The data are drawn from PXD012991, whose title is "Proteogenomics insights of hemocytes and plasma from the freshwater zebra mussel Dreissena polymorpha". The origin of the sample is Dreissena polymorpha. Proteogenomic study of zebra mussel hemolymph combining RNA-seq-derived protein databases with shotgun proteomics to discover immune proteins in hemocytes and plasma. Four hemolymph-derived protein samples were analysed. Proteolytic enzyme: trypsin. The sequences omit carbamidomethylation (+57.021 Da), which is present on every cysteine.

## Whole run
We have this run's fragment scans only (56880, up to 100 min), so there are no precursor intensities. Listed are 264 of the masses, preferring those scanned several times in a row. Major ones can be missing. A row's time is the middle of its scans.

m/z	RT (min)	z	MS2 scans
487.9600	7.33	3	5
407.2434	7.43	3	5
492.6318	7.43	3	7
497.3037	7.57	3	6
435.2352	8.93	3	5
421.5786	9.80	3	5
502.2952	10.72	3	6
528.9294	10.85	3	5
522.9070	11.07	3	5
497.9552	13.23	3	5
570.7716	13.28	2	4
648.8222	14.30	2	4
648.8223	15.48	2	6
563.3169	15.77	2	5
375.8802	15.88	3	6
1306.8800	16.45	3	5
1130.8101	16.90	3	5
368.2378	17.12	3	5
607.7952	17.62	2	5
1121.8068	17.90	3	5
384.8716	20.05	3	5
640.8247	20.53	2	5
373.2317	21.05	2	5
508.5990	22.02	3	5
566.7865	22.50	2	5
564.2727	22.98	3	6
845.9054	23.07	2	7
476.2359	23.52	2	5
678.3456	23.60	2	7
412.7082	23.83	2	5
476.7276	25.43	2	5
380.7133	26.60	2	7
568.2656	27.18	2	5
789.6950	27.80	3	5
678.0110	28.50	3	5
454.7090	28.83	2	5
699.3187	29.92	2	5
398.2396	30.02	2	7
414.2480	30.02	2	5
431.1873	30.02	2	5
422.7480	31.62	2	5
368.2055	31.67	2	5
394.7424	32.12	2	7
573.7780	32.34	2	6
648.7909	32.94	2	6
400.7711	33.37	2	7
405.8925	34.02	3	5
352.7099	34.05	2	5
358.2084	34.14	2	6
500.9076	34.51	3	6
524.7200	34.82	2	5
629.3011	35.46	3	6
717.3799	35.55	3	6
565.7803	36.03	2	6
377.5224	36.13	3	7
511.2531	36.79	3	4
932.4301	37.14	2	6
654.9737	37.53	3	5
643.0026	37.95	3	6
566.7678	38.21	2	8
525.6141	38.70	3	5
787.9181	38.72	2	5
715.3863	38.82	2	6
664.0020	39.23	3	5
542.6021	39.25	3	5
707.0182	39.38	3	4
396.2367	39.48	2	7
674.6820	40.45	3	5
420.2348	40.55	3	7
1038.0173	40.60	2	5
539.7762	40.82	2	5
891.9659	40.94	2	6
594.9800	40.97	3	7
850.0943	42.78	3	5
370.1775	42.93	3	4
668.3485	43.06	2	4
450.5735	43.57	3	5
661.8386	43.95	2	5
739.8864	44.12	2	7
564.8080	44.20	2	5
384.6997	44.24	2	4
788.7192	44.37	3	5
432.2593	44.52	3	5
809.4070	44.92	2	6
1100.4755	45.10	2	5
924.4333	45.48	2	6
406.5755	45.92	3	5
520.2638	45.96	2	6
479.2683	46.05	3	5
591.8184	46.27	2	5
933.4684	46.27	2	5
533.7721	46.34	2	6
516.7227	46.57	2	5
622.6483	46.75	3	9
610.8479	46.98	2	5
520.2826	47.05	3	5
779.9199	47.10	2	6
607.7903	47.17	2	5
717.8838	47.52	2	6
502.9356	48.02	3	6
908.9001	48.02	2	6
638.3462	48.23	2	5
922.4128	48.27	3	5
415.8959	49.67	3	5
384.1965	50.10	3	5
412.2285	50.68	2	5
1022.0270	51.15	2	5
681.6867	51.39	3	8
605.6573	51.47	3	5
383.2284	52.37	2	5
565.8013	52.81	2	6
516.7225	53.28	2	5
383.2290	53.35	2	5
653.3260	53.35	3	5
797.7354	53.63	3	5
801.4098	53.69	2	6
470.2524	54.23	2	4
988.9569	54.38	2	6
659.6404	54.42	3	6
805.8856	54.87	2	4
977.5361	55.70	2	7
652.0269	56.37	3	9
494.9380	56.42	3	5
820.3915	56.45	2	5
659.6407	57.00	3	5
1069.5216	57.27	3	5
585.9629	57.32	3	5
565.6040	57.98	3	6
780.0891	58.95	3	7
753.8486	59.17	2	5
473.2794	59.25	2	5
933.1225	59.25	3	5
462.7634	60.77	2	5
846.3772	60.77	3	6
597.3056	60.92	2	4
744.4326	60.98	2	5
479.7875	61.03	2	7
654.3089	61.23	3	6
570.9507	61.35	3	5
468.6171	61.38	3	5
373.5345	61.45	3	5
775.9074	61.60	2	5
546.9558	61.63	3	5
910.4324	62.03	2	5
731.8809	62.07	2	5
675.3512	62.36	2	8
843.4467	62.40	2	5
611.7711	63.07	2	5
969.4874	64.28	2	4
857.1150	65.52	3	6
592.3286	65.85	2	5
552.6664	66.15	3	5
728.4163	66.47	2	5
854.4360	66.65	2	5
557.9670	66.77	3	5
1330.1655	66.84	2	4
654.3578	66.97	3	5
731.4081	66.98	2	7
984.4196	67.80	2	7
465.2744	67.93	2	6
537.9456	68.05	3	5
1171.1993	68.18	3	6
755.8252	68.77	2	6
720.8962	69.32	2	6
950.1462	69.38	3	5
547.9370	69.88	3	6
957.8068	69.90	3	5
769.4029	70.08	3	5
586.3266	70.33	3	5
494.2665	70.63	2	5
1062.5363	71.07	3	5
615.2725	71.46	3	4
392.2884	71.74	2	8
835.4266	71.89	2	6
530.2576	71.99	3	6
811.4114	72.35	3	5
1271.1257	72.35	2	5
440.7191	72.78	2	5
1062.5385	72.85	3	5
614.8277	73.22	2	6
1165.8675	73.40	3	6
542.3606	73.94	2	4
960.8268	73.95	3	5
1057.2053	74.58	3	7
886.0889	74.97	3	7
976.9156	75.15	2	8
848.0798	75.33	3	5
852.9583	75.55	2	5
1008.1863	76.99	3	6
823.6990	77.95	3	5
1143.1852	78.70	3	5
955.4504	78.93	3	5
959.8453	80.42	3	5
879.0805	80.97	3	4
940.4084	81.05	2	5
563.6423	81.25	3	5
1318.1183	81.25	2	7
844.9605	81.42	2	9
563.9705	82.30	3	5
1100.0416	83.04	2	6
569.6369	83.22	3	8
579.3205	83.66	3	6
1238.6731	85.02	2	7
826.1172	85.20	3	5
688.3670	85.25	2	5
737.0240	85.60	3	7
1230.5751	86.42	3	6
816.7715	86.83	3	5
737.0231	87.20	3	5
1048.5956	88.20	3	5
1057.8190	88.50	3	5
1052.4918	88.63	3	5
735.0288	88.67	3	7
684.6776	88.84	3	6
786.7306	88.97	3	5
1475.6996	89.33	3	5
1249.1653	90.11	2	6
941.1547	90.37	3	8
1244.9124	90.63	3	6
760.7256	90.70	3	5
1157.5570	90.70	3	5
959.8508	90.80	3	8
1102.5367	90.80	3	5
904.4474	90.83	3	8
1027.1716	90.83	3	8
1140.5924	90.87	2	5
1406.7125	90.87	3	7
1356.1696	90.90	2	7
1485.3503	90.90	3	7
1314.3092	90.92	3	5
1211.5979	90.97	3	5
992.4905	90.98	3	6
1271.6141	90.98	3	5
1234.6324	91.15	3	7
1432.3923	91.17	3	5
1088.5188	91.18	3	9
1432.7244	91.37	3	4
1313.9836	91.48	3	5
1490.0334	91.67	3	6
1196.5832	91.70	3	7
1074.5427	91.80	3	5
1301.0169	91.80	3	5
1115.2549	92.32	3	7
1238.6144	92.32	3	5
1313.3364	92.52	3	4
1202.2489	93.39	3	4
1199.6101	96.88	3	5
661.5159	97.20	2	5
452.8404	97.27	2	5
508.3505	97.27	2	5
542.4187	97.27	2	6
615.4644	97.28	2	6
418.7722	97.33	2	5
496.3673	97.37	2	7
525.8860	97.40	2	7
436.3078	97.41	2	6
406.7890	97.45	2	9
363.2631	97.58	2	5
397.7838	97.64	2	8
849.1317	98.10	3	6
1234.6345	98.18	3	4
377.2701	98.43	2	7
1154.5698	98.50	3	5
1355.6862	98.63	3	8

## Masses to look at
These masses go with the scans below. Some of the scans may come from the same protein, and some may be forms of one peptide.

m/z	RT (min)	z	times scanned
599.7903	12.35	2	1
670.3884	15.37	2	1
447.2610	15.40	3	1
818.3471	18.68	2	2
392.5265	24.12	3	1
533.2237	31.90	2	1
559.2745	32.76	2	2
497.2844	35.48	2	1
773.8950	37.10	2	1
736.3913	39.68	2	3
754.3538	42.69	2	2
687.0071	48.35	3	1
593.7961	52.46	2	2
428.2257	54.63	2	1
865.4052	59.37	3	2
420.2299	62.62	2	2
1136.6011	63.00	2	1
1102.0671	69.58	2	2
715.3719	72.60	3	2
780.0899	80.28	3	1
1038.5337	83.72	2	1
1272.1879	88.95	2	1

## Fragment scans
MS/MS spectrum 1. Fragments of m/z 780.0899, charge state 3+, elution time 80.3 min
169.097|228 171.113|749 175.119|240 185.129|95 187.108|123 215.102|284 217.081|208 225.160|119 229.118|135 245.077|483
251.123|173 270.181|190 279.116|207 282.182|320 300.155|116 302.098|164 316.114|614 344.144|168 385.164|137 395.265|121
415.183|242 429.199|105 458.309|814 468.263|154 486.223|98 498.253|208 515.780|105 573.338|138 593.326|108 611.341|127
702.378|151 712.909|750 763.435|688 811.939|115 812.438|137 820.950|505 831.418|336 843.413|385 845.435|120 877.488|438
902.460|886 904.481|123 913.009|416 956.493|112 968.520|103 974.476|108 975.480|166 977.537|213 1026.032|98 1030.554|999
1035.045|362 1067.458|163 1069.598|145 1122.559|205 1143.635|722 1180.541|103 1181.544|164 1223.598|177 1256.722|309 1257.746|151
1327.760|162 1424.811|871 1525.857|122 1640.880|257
Explained peaks: 175.12 = y1; 458.31 = y4; 573.34 = y5; 702.38 = y6; 831.42 = y7; 902.46 = y8; 1030.55 = y9; 515.78 = y9 2+; 1143.64 = y10; 1256.72 = y11; 1327.76 = y12; 1424.81 = y13; 712.91 = y13 2+; 1525.86 = y14; 763.44 = y14 2+; 1640.88 = y15; 820.95 = y15 2+; 877.49 = y16 2+; 913.01 = y17 2+; 977.54 = y18 2+; 1035.05 = y19 2+; 171.11 = b2; 270.18 = b3; 1026.03 = b20 2+; 811.94 = y15-H2O 2+; 812.44 = y15-NH3 2+; 968.52 = y18-H2O 2+; 169.10 = int(PA); 185.13 = int(AI); 187.11 = int(VD-CO); 215.10 = int(VD); 217.08 = int(DT); 229.12 = int(ID); 245.08 = int(DE); 282.18 = int(PAL); 300.16 = int(AID); 302.10 = int(EDG); 316.11 = int(DEA); 344.14 = int(VDE); 395.27 = int(PALI); 415.18 = int(VDEA); 429.20 = int(DEAI)
Proposed peptides:
1. GLVDEAIDTPALIKAEEDGILR (confident)

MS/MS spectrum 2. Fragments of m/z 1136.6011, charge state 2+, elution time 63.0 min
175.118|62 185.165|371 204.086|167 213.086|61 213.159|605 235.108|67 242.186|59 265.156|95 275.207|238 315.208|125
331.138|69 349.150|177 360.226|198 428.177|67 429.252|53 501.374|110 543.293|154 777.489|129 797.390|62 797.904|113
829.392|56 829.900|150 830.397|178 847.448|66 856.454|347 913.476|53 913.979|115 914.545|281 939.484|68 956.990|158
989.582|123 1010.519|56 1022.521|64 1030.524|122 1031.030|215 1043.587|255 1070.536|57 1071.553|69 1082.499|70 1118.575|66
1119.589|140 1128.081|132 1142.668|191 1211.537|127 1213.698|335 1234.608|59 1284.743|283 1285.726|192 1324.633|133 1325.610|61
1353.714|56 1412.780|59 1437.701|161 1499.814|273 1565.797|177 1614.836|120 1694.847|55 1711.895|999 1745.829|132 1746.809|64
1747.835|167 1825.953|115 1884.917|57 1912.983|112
Explained peaks: 275.21 = y2; 501.37 = y4; 777.49 = y6; 914.55 = y7; 1043.59 = y8; 1142.67 = y9; 1213.70 = y10; 1284.74 = y11; 1412.78 = y12; 1499.81 = y13; 1614.84 = y14; 1711.90 = y15; 856.45 = y15 2+; 1825.95 = y16; 913.48 = y16 2+; 1912.98 = y17; 956.99 = y17 2+; 1030.52 = y18 2+; 213.16 = b2; 360.23 = b3; 1884.92 = b17; 1694.85 = y15-NH3; 847.45 = y15-H2O 2+; 1071.55 = y19-NH3 2+; 429.25 = b4-H2O; 543.29 = b5-H2O; 185.17 = a2; 1128.08 = precursor-NH3 2+; 213.09 = int(PD); 235.11 = int(FS); 242.19 = int(LK); 331.14 = int(FSN-H2O); 349.15 = int(FSN); 428.18 = int(PDSQ); 913.98 = y16 2+ iso1; 1031.03 = y18 2+ iso1
Proposed peptides:
1. IVFSNPDSQAAVEHFELLKK (confident)

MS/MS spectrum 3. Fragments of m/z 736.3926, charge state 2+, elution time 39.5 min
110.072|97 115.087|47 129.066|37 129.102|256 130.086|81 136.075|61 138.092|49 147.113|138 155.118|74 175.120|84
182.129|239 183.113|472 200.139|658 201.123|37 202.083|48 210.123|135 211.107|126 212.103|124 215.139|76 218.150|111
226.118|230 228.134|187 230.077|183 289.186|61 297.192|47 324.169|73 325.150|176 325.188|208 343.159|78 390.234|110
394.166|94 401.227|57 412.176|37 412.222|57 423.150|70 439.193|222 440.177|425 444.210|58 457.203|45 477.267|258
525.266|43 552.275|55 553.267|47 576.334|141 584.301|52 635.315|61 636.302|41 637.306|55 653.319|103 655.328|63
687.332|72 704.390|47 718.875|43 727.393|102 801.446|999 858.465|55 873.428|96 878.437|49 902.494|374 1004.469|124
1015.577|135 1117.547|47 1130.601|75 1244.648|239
Explained peaks: 147.11 = y1; 218.15 = y2; 289.19 = y3; 390.23 = y4; 477.27 = y5; 576.33 = y6; 704.39 = y7; 801.45 = y8; 401.23 = y8 2+; 902.49 = y9; 1015.58 = y10; 1130.60 = y11; 1244.65 = y12; 228.13 = b2; 457.20 = b4; 129.10 = y1-H2O; 130.09 = y1-NH3; 201.12 = y2-NH3; 210.12 = b2-H2O; 211.11 = b2-NH3; 324.17 = b3-H2O; 325.15 = b3-NH3; 439.19 = b4-H2O; 440.18 = b4-NH3; 552.28 = b5-H2O; 553.27 = b5-NH3; 653.32 = b6-H2O; 878.44 = b8-H2O; 200.14 = a2; 202.08 = int(ND-CO); 215.14 = int(LT); 226.12 = int(PQ); 230.08 = int(ND); 325.19 = int(PQV); 343.16 = int(NDL); 412.22 = int(PQVS); 444.21 = int(NDLT); 584.30 = int(PQVSTA)
Proposed peptides:
1. QVNDLTPQVSTAAK (confident)

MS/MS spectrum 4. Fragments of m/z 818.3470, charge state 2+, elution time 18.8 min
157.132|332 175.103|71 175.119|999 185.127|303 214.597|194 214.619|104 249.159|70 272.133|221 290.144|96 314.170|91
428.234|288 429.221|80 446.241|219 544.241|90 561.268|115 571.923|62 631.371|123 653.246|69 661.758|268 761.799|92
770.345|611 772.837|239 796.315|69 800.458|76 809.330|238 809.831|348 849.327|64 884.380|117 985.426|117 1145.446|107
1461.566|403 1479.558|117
Explained peaks: 175.12 = y1; 290.14 = y2; 446.24 = y3; 561.27 = y4; 661.76 = y10 2+; 761.80 = y12 2+; 185.13 = b2; 314.17 = b3; 849.33 = b7; 1461.57 = b12; 272.13 = y2-H2O; 428.23 = y3-H2O; 429.22 = y3-NH3; 544.24 = y4-NH3; 770.35 = y6-NH3; 884.38 = y7-NH3; 985.43 = y8-NH3; 1145.45 = y9-NH3; 653.25 = y10-NH3 2+; 157.13 = a2; 809.33 = precursor-H2O 2+; 809.83 = precursor-NH3 2+
Proposed peptides:
1. IAECCTNPEDRDR (confident)

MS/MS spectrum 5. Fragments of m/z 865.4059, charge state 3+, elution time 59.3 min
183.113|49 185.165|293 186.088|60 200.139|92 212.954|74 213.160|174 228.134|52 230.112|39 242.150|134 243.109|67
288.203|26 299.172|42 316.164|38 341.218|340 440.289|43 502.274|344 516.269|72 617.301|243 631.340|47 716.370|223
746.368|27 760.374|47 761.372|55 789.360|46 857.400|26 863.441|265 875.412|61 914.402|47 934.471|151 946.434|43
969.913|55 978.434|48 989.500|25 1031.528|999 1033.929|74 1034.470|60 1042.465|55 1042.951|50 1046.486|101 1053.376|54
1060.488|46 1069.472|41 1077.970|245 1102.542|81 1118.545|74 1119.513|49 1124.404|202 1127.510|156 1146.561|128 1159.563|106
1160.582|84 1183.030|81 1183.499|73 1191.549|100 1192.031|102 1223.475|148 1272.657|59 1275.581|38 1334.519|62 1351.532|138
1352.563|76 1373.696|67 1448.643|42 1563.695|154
Explained peaks: 502.27 = y4; 617.30 = y5; 716.37 = y6; 863.44 = y7; 934.47 = y8; 1031.53 = y9; 516.27 = y9 2+; 1146.56 = y10; 1275.58 = y11; 914.40 = y16 2+; 978.43 = y17 2+; 1042.47 = y18 2+; 1077.97 = y19 2+; 1127.51 = y20 2+; 1191.55 = y21 2+; 213.16 = b2; 341.22 = b3; 440.29 = b4; 989.50 = b9; 1118.55 = b10; 1448.64 = b13; 1563.70 = b14; 969.91 = y17-NH3 2+; 1033.93 = y18-NH3 2+; 1069.47 = y19-NH3 2+; 1183.03 = y21-NH3 2+; 185.17 = a2; 200.14 = int(QV-CO); 228.13 = int(QV); 242.15 = int(LQ); 299.17 = int(QVA); 316.16 = int(PAF)
Proposed peptides:
1. VLQVAQQEAENSEDPAFVDNVNR plus a sodium ion in place of a proton (+21.982 Da), site not determined (fairly confident)

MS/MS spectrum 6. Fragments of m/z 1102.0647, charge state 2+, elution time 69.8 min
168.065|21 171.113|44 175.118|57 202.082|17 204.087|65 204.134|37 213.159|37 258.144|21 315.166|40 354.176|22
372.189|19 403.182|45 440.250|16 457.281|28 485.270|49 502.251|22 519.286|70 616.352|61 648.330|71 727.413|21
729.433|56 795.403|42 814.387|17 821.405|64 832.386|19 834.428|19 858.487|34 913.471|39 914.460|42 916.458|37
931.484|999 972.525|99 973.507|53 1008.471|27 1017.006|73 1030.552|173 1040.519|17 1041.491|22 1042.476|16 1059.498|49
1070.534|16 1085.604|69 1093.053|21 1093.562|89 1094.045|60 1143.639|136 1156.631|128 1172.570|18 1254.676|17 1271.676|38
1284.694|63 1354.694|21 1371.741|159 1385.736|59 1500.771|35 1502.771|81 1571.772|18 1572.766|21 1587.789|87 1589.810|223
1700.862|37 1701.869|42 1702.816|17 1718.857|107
Explained peaks: 204.13 = y2; 616.35 = y5; 729.43 = y6; 858.49 = y7; 972.53 = y8; 1085.60 = y9; 1156.63 = y10; 1284.69 = y11; 1371.74 = y12; 1502.77 = y13; 1589.81 = y14; 795.40 = y14 2+; 1718.86 = y15; 916.46 = y16 2+; 973.51 = y17 2+; 1017.01 = y18 2+; 171.11 = b2; 258.14 = b3; 372.19 = b4; 485.27 = b5; 832.39 = b8; 1587.79 = b15; 315.17 = y3-NH3; 1354.69 = y12-NH3; 1571.77 = y14-H2O; 1572.77 = y14-NH3; 1700.86 = y15-H2O; 354.18 = b4-H2O; 814.39 = b8-H2O; 1093.05 = precursor-H2O 2+; 1093.56 = precursor-NH3 2+; 202.08 = int(SN); 1701.87 = y15-H2O iso1
Proposed peptides:
1. AVSNLESMSQALNELRQQGK (confident)
Probably mixed in: VLSSDLSDNQLVPSVEGSSIR [z=2] - 175.12 = y1; 213.16 = b2; 502.25 = b5; 519.29 = y5; 648.33 = y6; 834.43 = y8; 931.48 = y9; 1030.55 = y10; 1059.50 = b10; 1143.64 = y11; 1385.74 = y13; 1500.77 = y14

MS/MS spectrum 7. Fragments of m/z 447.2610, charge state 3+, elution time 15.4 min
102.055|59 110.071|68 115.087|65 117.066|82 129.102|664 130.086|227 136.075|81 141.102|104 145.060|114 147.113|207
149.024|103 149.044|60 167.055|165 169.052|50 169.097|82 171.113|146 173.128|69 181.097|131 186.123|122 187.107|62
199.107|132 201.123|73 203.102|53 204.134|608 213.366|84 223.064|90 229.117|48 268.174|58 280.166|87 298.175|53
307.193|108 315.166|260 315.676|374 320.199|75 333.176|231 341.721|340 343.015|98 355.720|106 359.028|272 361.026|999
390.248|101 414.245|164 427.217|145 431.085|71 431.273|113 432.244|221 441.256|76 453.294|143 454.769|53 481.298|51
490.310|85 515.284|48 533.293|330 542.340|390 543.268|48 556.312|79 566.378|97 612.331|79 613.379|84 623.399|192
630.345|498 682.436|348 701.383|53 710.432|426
Explained peaks: 147.11 = y1; 204.13 = y2; 333.18 = y3; 432.24 = y4; 533.29 = y5; 630.35 = y6; 315.68 = y6 2+; 701.38 = y7; 145.06 = b2; 414.25 = b4; 542.34 = b5; 320.20 = b6 2+; 710.43 = b7; 355.72 = b7 2+; 454.77 = b9 2+; 129.10 = y1-H2O; 130.09 = y1-NH3; 186.12 = y2-H2O; 187.11 = y2-NH3; 315.17 = y3-H2O; 515.28 = y5-H2O; 612.33 = y6-H2O; 117.07 = a2; 682.44 = a7; 441.26 = precursor-H2O 3+; 141.10 = int(PA-CO); 169.10 = int(PA); 171.11 = int(GI); 173.13 = int(TV-CO); 181.10 = int(PT-H2O); 199.11 = int(PT); 201.12 = int(TV); 229.12 = int(VE); 280.17 = int(PTV-H2O); 298.18 = int(PTV); 427.22 = int(PTVE); 453.29 = int(RKPA); 102.06 = immonium E
Proposed peptides:
1. SGIRKPAPTVEGK (confident)

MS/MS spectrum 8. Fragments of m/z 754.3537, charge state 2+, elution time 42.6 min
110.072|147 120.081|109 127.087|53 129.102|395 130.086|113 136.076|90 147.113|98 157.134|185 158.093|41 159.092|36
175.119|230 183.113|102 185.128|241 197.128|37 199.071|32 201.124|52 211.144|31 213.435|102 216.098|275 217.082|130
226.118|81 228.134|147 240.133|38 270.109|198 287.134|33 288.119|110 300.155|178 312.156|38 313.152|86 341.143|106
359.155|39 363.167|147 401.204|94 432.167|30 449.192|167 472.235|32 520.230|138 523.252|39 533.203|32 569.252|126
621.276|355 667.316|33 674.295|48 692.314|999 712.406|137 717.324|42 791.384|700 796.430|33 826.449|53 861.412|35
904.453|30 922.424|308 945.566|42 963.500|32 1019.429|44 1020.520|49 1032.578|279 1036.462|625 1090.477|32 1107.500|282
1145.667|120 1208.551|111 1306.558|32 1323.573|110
Explained peaks: 175.12 = y1; 449.19 = y4; 520.23 = y5; 621.28 = y6; 692.31 = y7; 791.38 = y8; 922.42 = y9; 1036.46 = y10; 1107.50 = y11; 1208.55 = y12; 1323.57 = y13; 185.13 = b2; 300.16 = b3; 401.20 = b4; 472.24 = b5; 717.32 = b7; 158.09 = y1-NH3; 432.17 = y4-NH3; 674.30 = y7-H2O; 1019.43 = y10-NH3; 1090.48 = y11-NH3; 1306.56 = y13-NH3; 569.25 = b6-NH3; 157.13 = a2; 199.07 = int(DT-H2O); 217.08 = int(DT); 270.11 = int(ADT-H2O); 287.13 = int(TAN); 288.12 = int(ADT); 359.16 = int(ADTA)
Proposed peptides:
1. LADTANMVATAGGCR (confident)

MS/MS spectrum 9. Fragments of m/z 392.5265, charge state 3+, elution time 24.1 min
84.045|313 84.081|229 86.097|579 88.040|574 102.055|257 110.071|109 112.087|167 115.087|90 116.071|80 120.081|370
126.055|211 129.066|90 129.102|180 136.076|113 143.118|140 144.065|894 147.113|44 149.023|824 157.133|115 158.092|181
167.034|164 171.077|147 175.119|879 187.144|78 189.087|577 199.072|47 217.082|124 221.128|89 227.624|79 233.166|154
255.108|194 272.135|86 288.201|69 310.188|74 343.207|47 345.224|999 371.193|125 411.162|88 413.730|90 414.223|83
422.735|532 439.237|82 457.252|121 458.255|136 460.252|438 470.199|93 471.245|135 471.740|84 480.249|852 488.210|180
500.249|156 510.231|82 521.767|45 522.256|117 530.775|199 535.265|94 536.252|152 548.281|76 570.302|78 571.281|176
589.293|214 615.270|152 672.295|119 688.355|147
Explained peaks: 175.12 = y1; 288.20 = y2; 345.22 = y3; 460.25 = y4; 589.29 = y5; 688.36 = y6; 422.74 = y7 2+; 480.25 = y8 2+; 530.78 = y9 2+; 217.08 = b2; 488.21 = b4; 158.09 = y1-NH3; 571.28 = y5-H2O; 413.73 = y7-H2O 2+; 414.22 = y7-NH3 2+; 471.25 = y8-H2O 2+; 471.74 = y8-NH3 2+; 521.77 = y9-H2O 2+; 522.26 = y9-NH3 2+; 199.07 = b2-H2O; 470.20 = b4-H2O; 88.04 = a1; 189.09 = a2; 272.14 = int(DR); 500.25 = int(DRVE); 84.05 = immonium E-H2O; 86.10 = immonium L/I; 102.06 = immonium E; 112.09 = immonium R-NH3
Proposed peptides:
1. DTDRVEDGIR (confident)

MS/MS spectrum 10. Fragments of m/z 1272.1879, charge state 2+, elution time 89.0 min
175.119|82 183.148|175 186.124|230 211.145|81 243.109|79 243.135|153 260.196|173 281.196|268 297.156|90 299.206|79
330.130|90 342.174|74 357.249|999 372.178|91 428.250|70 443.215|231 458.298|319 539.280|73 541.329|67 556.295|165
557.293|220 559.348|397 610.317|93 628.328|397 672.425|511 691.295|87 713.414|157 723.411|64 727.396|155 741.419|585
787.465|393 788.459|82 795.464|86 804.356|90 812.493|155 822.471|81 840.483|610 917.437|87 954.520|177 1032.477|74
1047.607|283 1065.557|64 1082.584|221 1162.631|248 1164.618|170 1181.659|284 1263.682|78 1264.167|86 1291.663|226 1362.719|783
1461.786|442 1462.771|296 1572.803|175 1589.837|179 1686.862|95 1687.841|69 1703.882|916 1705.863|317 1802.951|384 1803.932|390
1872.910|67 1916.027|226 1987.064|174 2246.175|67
Explained peaks: 260.20 = y2; 357.25 = y3; 458.30 = y4; 559.35 = y5; 672.43 = y6; 787.47 = y7; 1047.61 = y9; 1162.63 = y10; 1291.66 = y11; 1362.72 = y12; 1461.79 = y13; 1589.84 = y14; 1703.88 = y15; 1802.95 = y16; 1916.03 = y17; 1987.06 = y18; 186.12 = b2; 299.21 = b3; 428.25 = b4; 557.29 = b5; 628.33 = b6; 741.42 = b7; 840.48 = b8; 954.52 = b9; 1082.58 = b10; 1181.66 = b11; 541.33 = y5-H2O; 1572.80 = y14-NH3; 1686.86 = y15-NH3; 281.20 = b3-H2O; 539.28 = b5-H2O; 610.32 = b6-H2O; 723.41 = b7-H2O; 822.47 = b8-H2O; 1065.56 = b10-NH3; 1164.62 = b11-NH3; 713.41 = a7; 1263.68 = precursor-NH3 2+; 183.15 = int(PL-CO); 211.15 = int(PL); 243.11 = int(NQ); 243.14 = int(IE); 330.13 = int(EEA); 342.17 = int(VNQ); 372.18 = int(IEE); 443.22 = int(IEEA)
Proposed peptides:
1. GKIEEALVNQVAEDFIDITTPLK (confident)

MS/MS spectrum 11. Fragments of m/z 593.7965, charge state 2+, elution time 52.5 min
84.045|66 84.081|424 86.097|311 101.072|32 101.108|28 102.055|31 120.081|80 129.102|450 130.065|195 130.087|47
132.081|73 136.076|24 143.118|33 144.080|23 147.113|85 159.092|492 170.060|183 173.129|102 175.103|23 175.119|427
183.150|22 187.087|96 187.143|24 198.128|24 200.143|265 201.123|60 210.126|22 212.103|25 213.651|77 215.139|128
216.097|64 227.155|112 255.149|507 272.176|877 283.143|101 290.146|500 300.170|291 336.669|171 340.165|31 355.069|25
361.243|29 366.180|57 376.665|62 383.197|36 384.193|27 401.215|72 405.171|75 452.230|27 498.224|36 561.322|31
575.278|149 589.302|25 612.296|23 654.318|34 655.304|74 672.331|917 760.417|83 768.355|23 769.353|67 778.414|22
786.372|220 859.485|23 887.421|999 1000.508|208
Explained peaks: 175.12 = y1; 290.15 = y2; 405.17 = y3; 575.28 = y5; 672.33 = y6; 336.67 = y6 2+; 786.37 = y7; 887.42 = y8; 1000.51 = y9; 300.17 = b2; 401.22 = b3; 654.32 = y6-H2O; 655.30 = y6-NH3; 769.35 = y7-NH3; 272.18 = a2; 187.14 = int(LT-CO); 212.10 = int(NP); 215.14 = int(LT); 216.10 = int(TN); 86.10 = immonium L/I; 159.09 = immonium W
Proposed peptides:
1. WLTNPGIDDR (confident)

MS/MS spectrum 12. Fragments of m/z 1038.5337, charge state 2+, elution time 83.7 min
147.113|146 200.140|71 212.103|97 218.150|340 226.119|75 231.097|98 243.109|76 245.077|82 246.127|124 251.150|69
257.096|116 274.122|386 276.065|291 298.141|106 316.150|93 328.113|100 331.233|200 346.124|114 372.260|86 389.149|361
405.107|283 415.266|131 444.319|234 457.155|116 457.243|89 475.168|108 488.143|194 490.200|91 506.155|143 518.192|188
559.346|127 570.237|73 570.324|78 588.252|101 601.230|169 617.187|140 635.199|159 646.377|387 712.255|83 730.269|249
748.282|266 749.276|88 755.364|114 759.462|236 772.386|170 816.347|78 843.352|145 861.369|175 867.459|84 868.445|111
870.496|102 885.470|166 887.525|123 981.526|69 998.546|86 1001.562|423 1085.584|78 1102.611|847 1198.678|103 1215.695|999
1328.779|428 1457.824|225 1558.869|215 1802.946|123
Explained peaks: 147.11 = y1; 218.15 = y2; 331.23 = y3; 444.32 = y4; 559.35 = y5; 646.38 = y6; 759.46 = y7; 887.53 = y8; 1001.56 = y9; 1102.61 = y10; 1215.70 = y11; 1328.78 = y12; 1457.82 = y13; 1558.87 = y14; 1802.95 = y16; 274.12 = b2; 389.15 = b3; 518.19 = b4; 748.28 = b6; 861.37 = b7; 200.14 = y2-H2O; 870.50 = y8-NH3; 1085.58 = y10-NH3; 1198.68 = y11-NH3; 601.23 = b5-H2O; 730.27 = b6-H2O; 843.35 = b7-H2O; 246.13 = a2; 490.20 = a4; 231.10 = int(ET); 243.11 = int(NQ); 245.08 = int(DE); 276.07 = int(CD); 298.14 = int(LSD-H2O); 316.15 = int(LSD); 328.11 = int(DET-H2O); 346.12 = int(DET); 405.11 = int(CDE); 457.24 = int(LTNQ); 475.17 = int(DETE); 506.16 = int(CDET)
Proposed peptides:
1. LCDETEILTNQLSDLIAK (confident)

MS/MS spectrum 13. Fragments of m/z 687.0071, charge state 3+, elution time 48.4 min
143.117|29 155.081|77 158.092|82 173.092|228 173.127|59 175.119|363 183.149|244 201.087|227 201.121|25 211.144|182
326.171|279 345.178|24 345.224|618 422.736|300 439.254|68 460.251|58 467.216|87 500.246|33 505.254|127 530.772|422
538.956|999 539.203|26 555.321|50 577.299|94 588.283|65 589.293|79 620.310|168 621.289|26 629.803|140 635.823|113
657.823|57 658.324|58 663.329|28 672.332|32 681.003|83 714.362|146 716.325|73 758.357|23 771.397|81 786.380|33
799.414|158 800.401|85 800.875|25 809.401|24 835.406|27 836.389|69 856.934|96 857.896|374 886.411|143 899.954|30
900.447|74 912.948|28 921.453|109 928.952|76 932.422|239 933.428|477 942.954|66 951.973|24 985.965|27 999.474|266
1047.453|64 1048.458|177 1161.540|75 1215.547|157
Compared with scan 9, the neutral mass is about 883.44 Da heavier. Recurring here: that scan's y1, y3, y4, y5, y7 2+ and y9 2+.
Explained peaks: 175.12 = y1; 345.22 = y3; 460.25 = y4; 589.29 = y5; 422.74 = y7 2+; 530.77 = y9 2+; 588.28 = y10 2+; 577.30 = y15 3+; 620.31 = y16 3+; 663.33 = y17 3+; 201.09 = b2; 999.47 = b9; 1215.55 = b11; 857.90 = b15 2+; 886.41 = b16 2+; 942.95 = b17 2+; 158.09 = y1-NH3; 657.82 = y11-NH3 2+; 714.36 = y12-NH3 2+; 799.41 = y14-NH3 2+; 856.93 = y15-NH3 2+; 921.45 = y16-NH3 2+; 985.97 = y17-NH3 2+; 173.09 = a2; 681.00 = precursor-H2O 3+; 500.25 = int(DRVE); 658.32 = y11-NH3 2+ iso1
Proposed peptides:
1. AEEDGILRDTDRVEDGIR (confident)

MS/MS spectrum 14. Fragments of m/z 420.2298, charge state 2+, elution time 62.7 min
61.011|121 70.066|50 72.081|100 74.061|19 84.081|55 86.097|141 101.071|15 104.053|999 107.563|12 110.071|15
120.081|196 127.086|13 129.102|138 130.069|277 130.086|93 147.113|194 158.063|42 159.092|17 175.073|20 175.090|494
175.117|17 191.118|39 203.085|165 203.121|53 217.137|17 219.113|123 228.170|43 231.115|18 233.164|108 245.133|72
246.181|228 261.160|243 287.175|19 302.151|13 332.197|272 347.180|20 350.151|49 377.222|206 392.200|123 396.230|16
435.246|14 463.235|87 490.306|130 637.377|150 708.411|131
Explained peaks: 147.11 = y1; 246.18 = y2; 377.22 = y3; 490.31 = y4; 637.38 = y5; 708.41 = y6; 203.09 = b2; 350.15 = b3; 463.24 = b4; 129.10 = y1-H2O; 130.09 = y1-NH3; 228.17 = y2-H2O; 175.09 = a2; 435.25 = a4; 191.12 = int(AF-CO); 203.12 = int(MV-CO); 217.14 = int(LM-CO); 219.11 = int(AF); 231.12 = int(MV); 233.16 = int(FL-CO); 245.13 = int(LM); 261.16 = int(FL); 332.20 = int(AFL); 392.20 = int(FLM); 72.08 = immonium V; 84.08 = immonium K-NH3; 86.10 = immonium L/I; 104.05 = immonium M; 120.08 = immonium F
Proposed peptides:
1. MAFLMVK (confident)

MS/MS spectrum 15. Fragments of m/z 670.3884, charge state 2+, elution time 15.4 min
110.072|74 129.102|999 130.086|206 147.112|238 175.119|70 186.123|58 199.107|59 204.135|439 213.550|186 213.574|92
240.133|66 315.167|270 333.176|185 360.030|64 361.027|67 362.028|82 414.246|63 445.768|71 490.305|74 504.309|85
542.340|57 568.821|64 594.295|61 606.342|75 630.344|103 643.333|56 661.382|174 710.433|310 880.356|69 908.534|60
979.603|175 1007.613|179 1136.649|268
Same neutral mass as scan 7, in a different charge state and at about the same time. The peaks in common include that scan's b4, b5, b7, y1, y2, y3 and y6.
Explained peaks: 147.11 = y1; 204.14 = y2; 333.18 = y3; 630.34 = y6; 414.25 = b4; 542.34 = b5; 710.43 = b7; 908.53 = b9; 1007.61 = b10; 504.31 = b10 2+; 1136.65 = b11; 568.82 = b11 2+; 129.10 = y1-H2O; 130.09 = y1-NH3; 186.12 = y2-H2O; 315.17 = y3-H2O; 240.13 = b3-H2O; 445.77 = b9-H2O 2+; 979.60 = a10; 661.38 = precursor-H2O 2+; 199.11 = int(PT)
Proposed peptides:
1. SGIRKPAPTVEGK (confident)

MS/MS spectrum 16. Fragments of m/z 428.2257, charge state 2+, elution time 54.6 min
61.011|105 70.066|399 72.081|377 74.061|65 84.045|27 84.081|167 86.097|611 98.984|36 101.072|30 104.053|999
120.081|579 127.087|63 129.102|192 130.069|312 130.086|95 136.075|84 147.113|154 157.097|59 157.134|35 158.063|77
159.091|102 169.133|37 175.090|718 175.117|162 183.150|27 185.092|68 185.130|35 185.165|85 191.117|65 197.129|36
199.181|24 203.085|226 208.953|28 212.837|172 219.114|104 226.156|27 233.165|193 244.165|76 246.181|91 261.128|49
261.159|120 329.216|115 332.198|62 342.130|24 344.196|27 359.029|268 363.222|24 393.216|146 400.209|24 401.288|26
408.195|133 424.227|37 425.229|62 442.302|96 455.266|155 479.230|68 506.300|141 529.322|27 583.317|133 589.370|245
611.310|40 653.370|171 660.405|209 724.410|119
Compared with scan 14, this peptide measures about 15.99 Da heavier. The peaks in common include that scan's b2, y1 and y2. Moved by the same mass: scan 14's y3 to 393.22, y4 to 506.30, y5 to 653.37, y6 to 724.41.
Explained peaks: 147.11 = y1; 246.18 = y2; 393.22 = y3; 506.30 = y4; 653.37 = y5; 724.41 = y6; 203.09 = b2; 129.10 = y1-H2O; 130.09 = y1-NH3; 329.22 = y3-CH4SO; 442.30 = y4-CH4SO; 589.37 = y5-CH4SO; 660.41 = y6-CH4SO; 175.09 = a2; 191.12 = int(AF-CO); 219.11 = int(AF); 233.17 = int(FL-CO); 261.13 = int(LM[Oxidation]); 261.16 = int(FL); 332.20 = int(AFL); 408.20 = int(FLM[Oxidation]); 479.23 = int(AFLM[Oxidation]); 72.08 = immonium V; 84.08 = immonium K-NH3; 86.10 = immonium L/I; 104.05 = immonium M; 120.08 = immonium F
Proposed peptides:
1. MAFLM[Oxidation]VK (confident)

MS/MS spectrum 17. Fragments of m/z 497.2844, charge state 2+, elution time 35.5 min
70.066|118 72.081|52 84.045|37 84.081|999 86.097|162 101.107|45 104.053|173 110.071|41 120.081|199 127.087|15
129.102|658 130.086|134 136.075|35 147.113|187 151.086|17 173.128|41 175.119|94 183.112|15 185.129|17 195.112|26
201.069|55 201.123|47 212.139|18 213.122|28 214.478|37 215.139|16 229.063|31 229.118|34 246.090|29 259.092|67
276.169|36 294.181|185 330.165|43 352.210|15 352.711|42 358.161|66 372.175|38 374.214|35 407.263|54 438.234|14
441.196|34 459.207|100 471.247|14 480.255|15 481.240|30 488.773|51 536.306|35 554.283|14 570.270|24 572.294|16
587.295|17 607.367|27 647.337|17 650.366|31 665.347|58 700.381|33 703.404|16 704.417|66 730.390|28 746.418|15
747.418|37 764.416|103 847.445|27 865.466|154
Explained peaks: 147.11 = y1; 294.18 = y2; 407.26 = y3; 536.31 = y4; 665.35 = y5; 764.42 = y6; 865.47 = y7; 587.30 = b5; 700.38 = b6; 847.45 = b7; 129.10 = y1-H2O; 130.09 = y1-NH3; 276.17 = y2-H2O; 647.34 = y5-H2O; 746.42 = y6-H2O; 212.14 = b2-H2O; 213.12 = b2-NH3; 570.27 = b5-NH3; 101.11 = a1; 488.77 = precursor-NH3 2+; 330.17 = int(TVE); 358.16 = int(VEE); 372.18 = int(EEI); 459.21 = int(TVEE); 471.25 = int(VEEI); 72.08 = immonium V; 84.05 = immonium E-H2O; 84.08 = immonium K-NH3; 86.10 = immonium L/I; 120.08 = immonium F
Proposed peptides:
1. KTVEEIFK (confident)

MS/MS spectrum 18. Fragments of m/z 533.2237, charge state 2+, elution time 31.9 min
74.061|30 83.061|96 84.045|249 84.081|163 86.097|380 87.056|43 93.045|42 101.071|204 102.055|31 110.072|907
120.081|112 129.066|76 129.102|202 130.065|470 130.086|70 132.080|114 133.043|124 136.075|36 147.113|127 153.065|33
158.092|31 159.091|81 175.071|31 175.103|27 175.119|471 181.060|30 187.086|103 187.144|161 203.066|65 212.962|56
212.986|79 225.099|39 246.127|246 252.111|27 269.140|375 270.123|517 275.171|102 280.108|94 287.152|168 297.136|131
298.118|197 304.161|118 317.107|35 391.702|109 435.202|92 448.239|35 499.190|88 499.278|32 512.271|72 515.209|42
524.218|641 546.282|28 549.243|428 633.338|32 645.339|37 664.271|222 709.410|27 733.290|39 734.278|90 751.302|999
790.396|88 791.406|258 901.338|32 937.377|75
Explained peaks: 175.12 = y1; 304.16 = y2; 435.20 = y3; 549.24 = y4; 664.27 = y5; 751.30 = y6; 937.38 = y7; 158.09 = y1-NH3; 733.29 = y6-H2O; 734.28 = y6-NH3; 297.14 = b2-H2O; 298.12 = b2-NH3; 499.19 = b4-H2O; 101.07 = a1; 287.15 = a2; 524.22 = precursor-H2O 2+; 175.07 = int(SD-CO); 203.07 = int(SD); 317.11 = int(SDN); 84.05 = immonium E-H2O; 87.06 = immonium N; 102.06 = immonium E; 159.09 = immonium W
Proposed peptides:
1. QWSDNMER (confident)

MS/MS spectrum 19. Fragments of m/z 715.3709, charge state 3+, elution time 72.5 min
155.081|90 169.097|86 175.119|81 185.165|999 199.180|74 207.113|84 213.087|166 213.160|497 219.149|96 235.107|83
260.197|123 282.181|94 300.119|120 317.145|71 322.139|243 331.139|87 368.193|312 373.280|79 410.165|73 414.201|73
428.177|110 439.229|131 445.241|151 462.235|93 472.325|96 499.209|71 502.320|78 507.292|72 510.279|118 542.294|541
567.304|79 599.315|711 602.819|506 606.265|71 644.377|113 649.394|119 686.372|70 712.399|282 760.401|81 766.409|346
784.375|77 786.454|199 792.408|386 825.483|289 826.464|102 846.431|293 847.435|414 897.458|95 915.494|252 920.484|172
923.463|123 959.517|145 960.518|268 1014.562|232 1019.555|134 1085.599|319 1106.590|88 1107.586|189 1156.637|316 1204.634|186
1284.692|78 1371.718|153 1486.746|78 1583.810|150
Compared with scan 2, the neutral mass is about 128.10 Da lighter. The peaks in common include scan 2's b2. Moved by the same mass: scan 2's y4 to 373.28 (y3 here), y6 to 649.39 (y5 here), y7 to 786.45 (y6 here), y8 to 915.49 (y7 here), y9 to 1014.56 (y8 here).
Explained peaks: 260.20 = y2; 373.28 = y3; 502.32 = y4; 649.39 = y5; 786.45 = y6; 915.49 = y7; 1014.56 = y8; 1085.60 = y9; 1156.64 = y10; 1284.69 = y11; 1371.72 = y12; 686.37 = y12 2+; 1486.75 = y13; 1583.81 = y14; 792.41 = y14 2+; 213.16 = b2; 185.17 = a2; 300.12 = int(PDS); 428.18 = int(PDSQ)
Proposed peptides:
1. IVFSNPDSQAAVEHFELLK (confident)

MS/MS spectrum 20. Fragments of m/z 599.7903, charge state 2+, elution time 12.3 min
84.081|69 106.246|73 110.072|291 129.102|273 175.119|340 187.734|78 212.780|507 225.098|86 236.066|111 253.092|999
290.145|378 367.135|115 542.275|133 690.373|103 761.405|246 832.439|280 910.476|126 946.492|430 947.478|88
Explained peaks: 690.37 = y5; 761.41 = y6; 832.44 = y7; 946.49 = y8; 542.28 = y9 2+; 253.09 = b2; 367.14 = b3; 129.10 = y1-H2O; 225.10 = a2; 84.08 = immonium K-NH3; 110.07 = immonium H
Proposed peptides:
1. DHNAASNWRK (confident)

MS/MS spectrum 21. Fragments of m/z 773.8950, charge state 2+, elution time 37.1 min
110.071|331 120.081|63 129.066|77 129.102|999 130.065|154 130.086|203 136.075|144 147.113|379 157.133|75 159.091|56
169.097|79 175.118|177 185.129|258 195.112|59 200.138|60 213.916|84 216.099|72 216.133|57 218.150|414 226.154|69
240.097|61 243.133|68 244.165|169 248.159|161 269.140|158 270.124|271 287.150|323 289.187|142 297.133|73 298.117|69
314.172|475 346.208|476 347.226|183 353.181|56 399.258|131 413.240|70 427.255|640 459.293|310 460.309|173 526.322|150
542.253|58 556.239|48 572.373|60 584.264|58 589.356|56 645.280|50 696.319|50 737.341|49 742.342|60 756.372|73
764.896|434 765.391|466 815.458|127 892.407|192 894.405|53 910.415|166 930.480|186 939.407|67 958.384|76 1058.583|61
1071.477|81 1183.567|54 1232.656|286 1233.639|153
Explained peaks: 147.11 = y1; 218.15 = y2; 289.19 = y3; 346.21 = y4; 459.29 = y5; 572.37 = y6; 815.46 = y8; 930.48 = y9; 1058.58 = y10; 1232.66 = y12; 129.10 = y1-H2O; 130.09 = y1-NH3; 200.14 = y2-H2O; 297.13 = b2-H2O; 298.12 = b2-NH3; 958.38 = b8-NH3; 1071.48 = b9-NH3; 1183.57 = b10-H2O; 287.15 = a2; 764.90 = precursor-H2O 2+; 413.24 = int(EIIG); 159.09 = immonium W; 765.39 = precursor-H2O 2+ iso1
Proposed peptides:
1. QWSSKDNEIIGAAK (confident)

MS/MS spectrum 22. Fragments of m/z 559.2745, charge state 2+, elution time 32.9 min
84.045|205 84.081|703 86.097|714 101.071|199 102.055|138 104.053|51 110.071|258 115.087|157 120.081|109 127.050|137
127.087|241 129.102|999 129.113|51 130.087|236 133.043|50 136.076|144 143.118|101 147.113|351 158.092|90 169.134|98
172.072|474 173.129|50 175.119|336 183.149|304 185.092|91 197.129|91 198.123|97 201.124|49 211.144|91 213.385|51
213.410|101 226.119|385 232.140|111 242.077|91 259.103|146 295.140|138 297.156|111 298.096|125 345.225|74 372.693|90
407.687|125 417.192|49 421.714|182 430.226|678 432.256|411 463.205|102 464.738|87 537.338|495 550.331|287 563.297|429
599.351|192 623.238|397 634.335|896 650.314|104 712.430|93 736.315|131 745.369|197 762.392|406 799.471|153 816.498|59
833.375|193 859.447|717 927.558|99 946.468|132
Explained peaks: 175.12 = y1; 232.14 = y2; 345.23 = y3; 432.26 = y4; 563.30 = y5; 634.34 = y6; 762.39 = y7; 859.45 = y8; 430.23 = y8 2+; 172.07 = b2; 259.10 = b3; 158.09 = y1-NH3; 745.37 = y7-NH3; 372.69 = y7-H2O 2+; 421.71 = y8-NH3 2+; 464.74 = y9-H2O 2+; 242.08 = b3-NH3; 173.13 = int(SL-CO); 185.09 = int(SP); 198.12 = int(PQ-CO); 201.12 = int(SL); 226.12 = int(PQ); 297.16 = int(PQA); 84.05 = immonium Q-NH3; 86.10 = immonium L/I; 101.07 = immonium Q; 104.05 = immonium M; 129.11 = immonium R
Proposed peptides:
1. GNSPQAMSLGR (confident)

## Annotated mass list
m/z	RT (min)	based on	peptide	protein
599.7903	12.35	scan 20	DHNAASNWRK	Vinculin (A0A9D4N7T8)
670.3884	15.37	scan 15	SGIRKPAPTVEGK	Vinculin (A0A9D4N7T8)
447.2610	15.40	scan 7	SGIRKPAPTVEGK	Vinculin (A0A9D4N7T8)
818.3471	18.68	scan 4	IAECCTNPEDRDR	Vinculin (A0A9D4N7T8)
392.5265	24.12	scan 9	DTDRVEDGIR	Vinculin (A0A9D4N7T8)
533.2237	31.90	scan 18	QWSDNMER	Vinculin (A0A9D4N7T8)
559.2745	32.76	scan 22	GNSPQAMSLGR	Vinculin (A0A9D4N7T8)
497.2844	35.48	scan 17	KTVEEIFK	Vinculin (A0A9D4N7T8)
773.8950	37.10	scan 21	QWSSKDNEIIGAAK	Vinculin (A0A9D4N7T8)
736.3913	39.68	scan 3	QVNDLTPQVSTAAK	Vinculin (A0A9D4N7T8)
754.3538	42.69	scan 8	LADTANMVATAGGCR	Vinculin (A0A9D4N7T8)
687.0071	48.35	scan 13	AEEDGILRDTDRVEDGIR	Vinculin (A0A9D4N7T8)
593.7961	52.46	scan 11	WLTNPGIDDR	Vinculin (A0A9D4N7T8)
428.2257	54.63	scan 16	MAFLM[Oxidation]VK	Vinculin (A0A9D4N7T8)
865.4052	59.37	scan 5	VLQVAQQEAENSEDPAFVDNVNR + a sodium ion in place of a proton (+21.982 Da) (site open)	Vinculin (A0A9D4N7T8)
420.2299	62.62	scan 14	MAFLMVK	Vinculin (A0A9D4N7T8)
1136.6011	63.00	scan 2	IVFSNPDSQAAVEHFELLKK	Vinculin (A0A9D4N7T8)
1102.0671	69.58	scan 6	AVSNLESMSQALNELRQQGK	Vinculin (A0A9D4N7T8)
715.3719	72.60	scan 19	IVFSNPDSQAAVEHFELLK	Vinculin (A0A9D4N7T8)
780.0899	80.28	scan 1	GLVDEAIDTPALIKAEEDGILR	Vinculin (A0A9D4N7T8)
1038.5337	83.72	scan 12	LCDETEILTNQLSDLIAK	Vinculin (A0A9D4N7T8)
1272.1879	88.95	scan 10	GKIEEALVNQVAEDFIDITTPLK	Vinculin (A0A9D4N7T8)

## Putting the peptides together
- Scans 1, 2, 3, 4, 5, 6, 7, 8, 9, 10, 11, 12, 13, 14, 15, 16, 17, 18, 19, 20, 21 and 22: 20 peptides of Vinculin (DPMN_012852, A0A9D4N7T8). These scans cover residues 288-300, 304-334, 357-369, 376-385, 417-434, 458-480, 513-527, 530-537, 541-582, 585-616, 637-659, 684-693, 856-869 and 871-877 of its 1009 residues.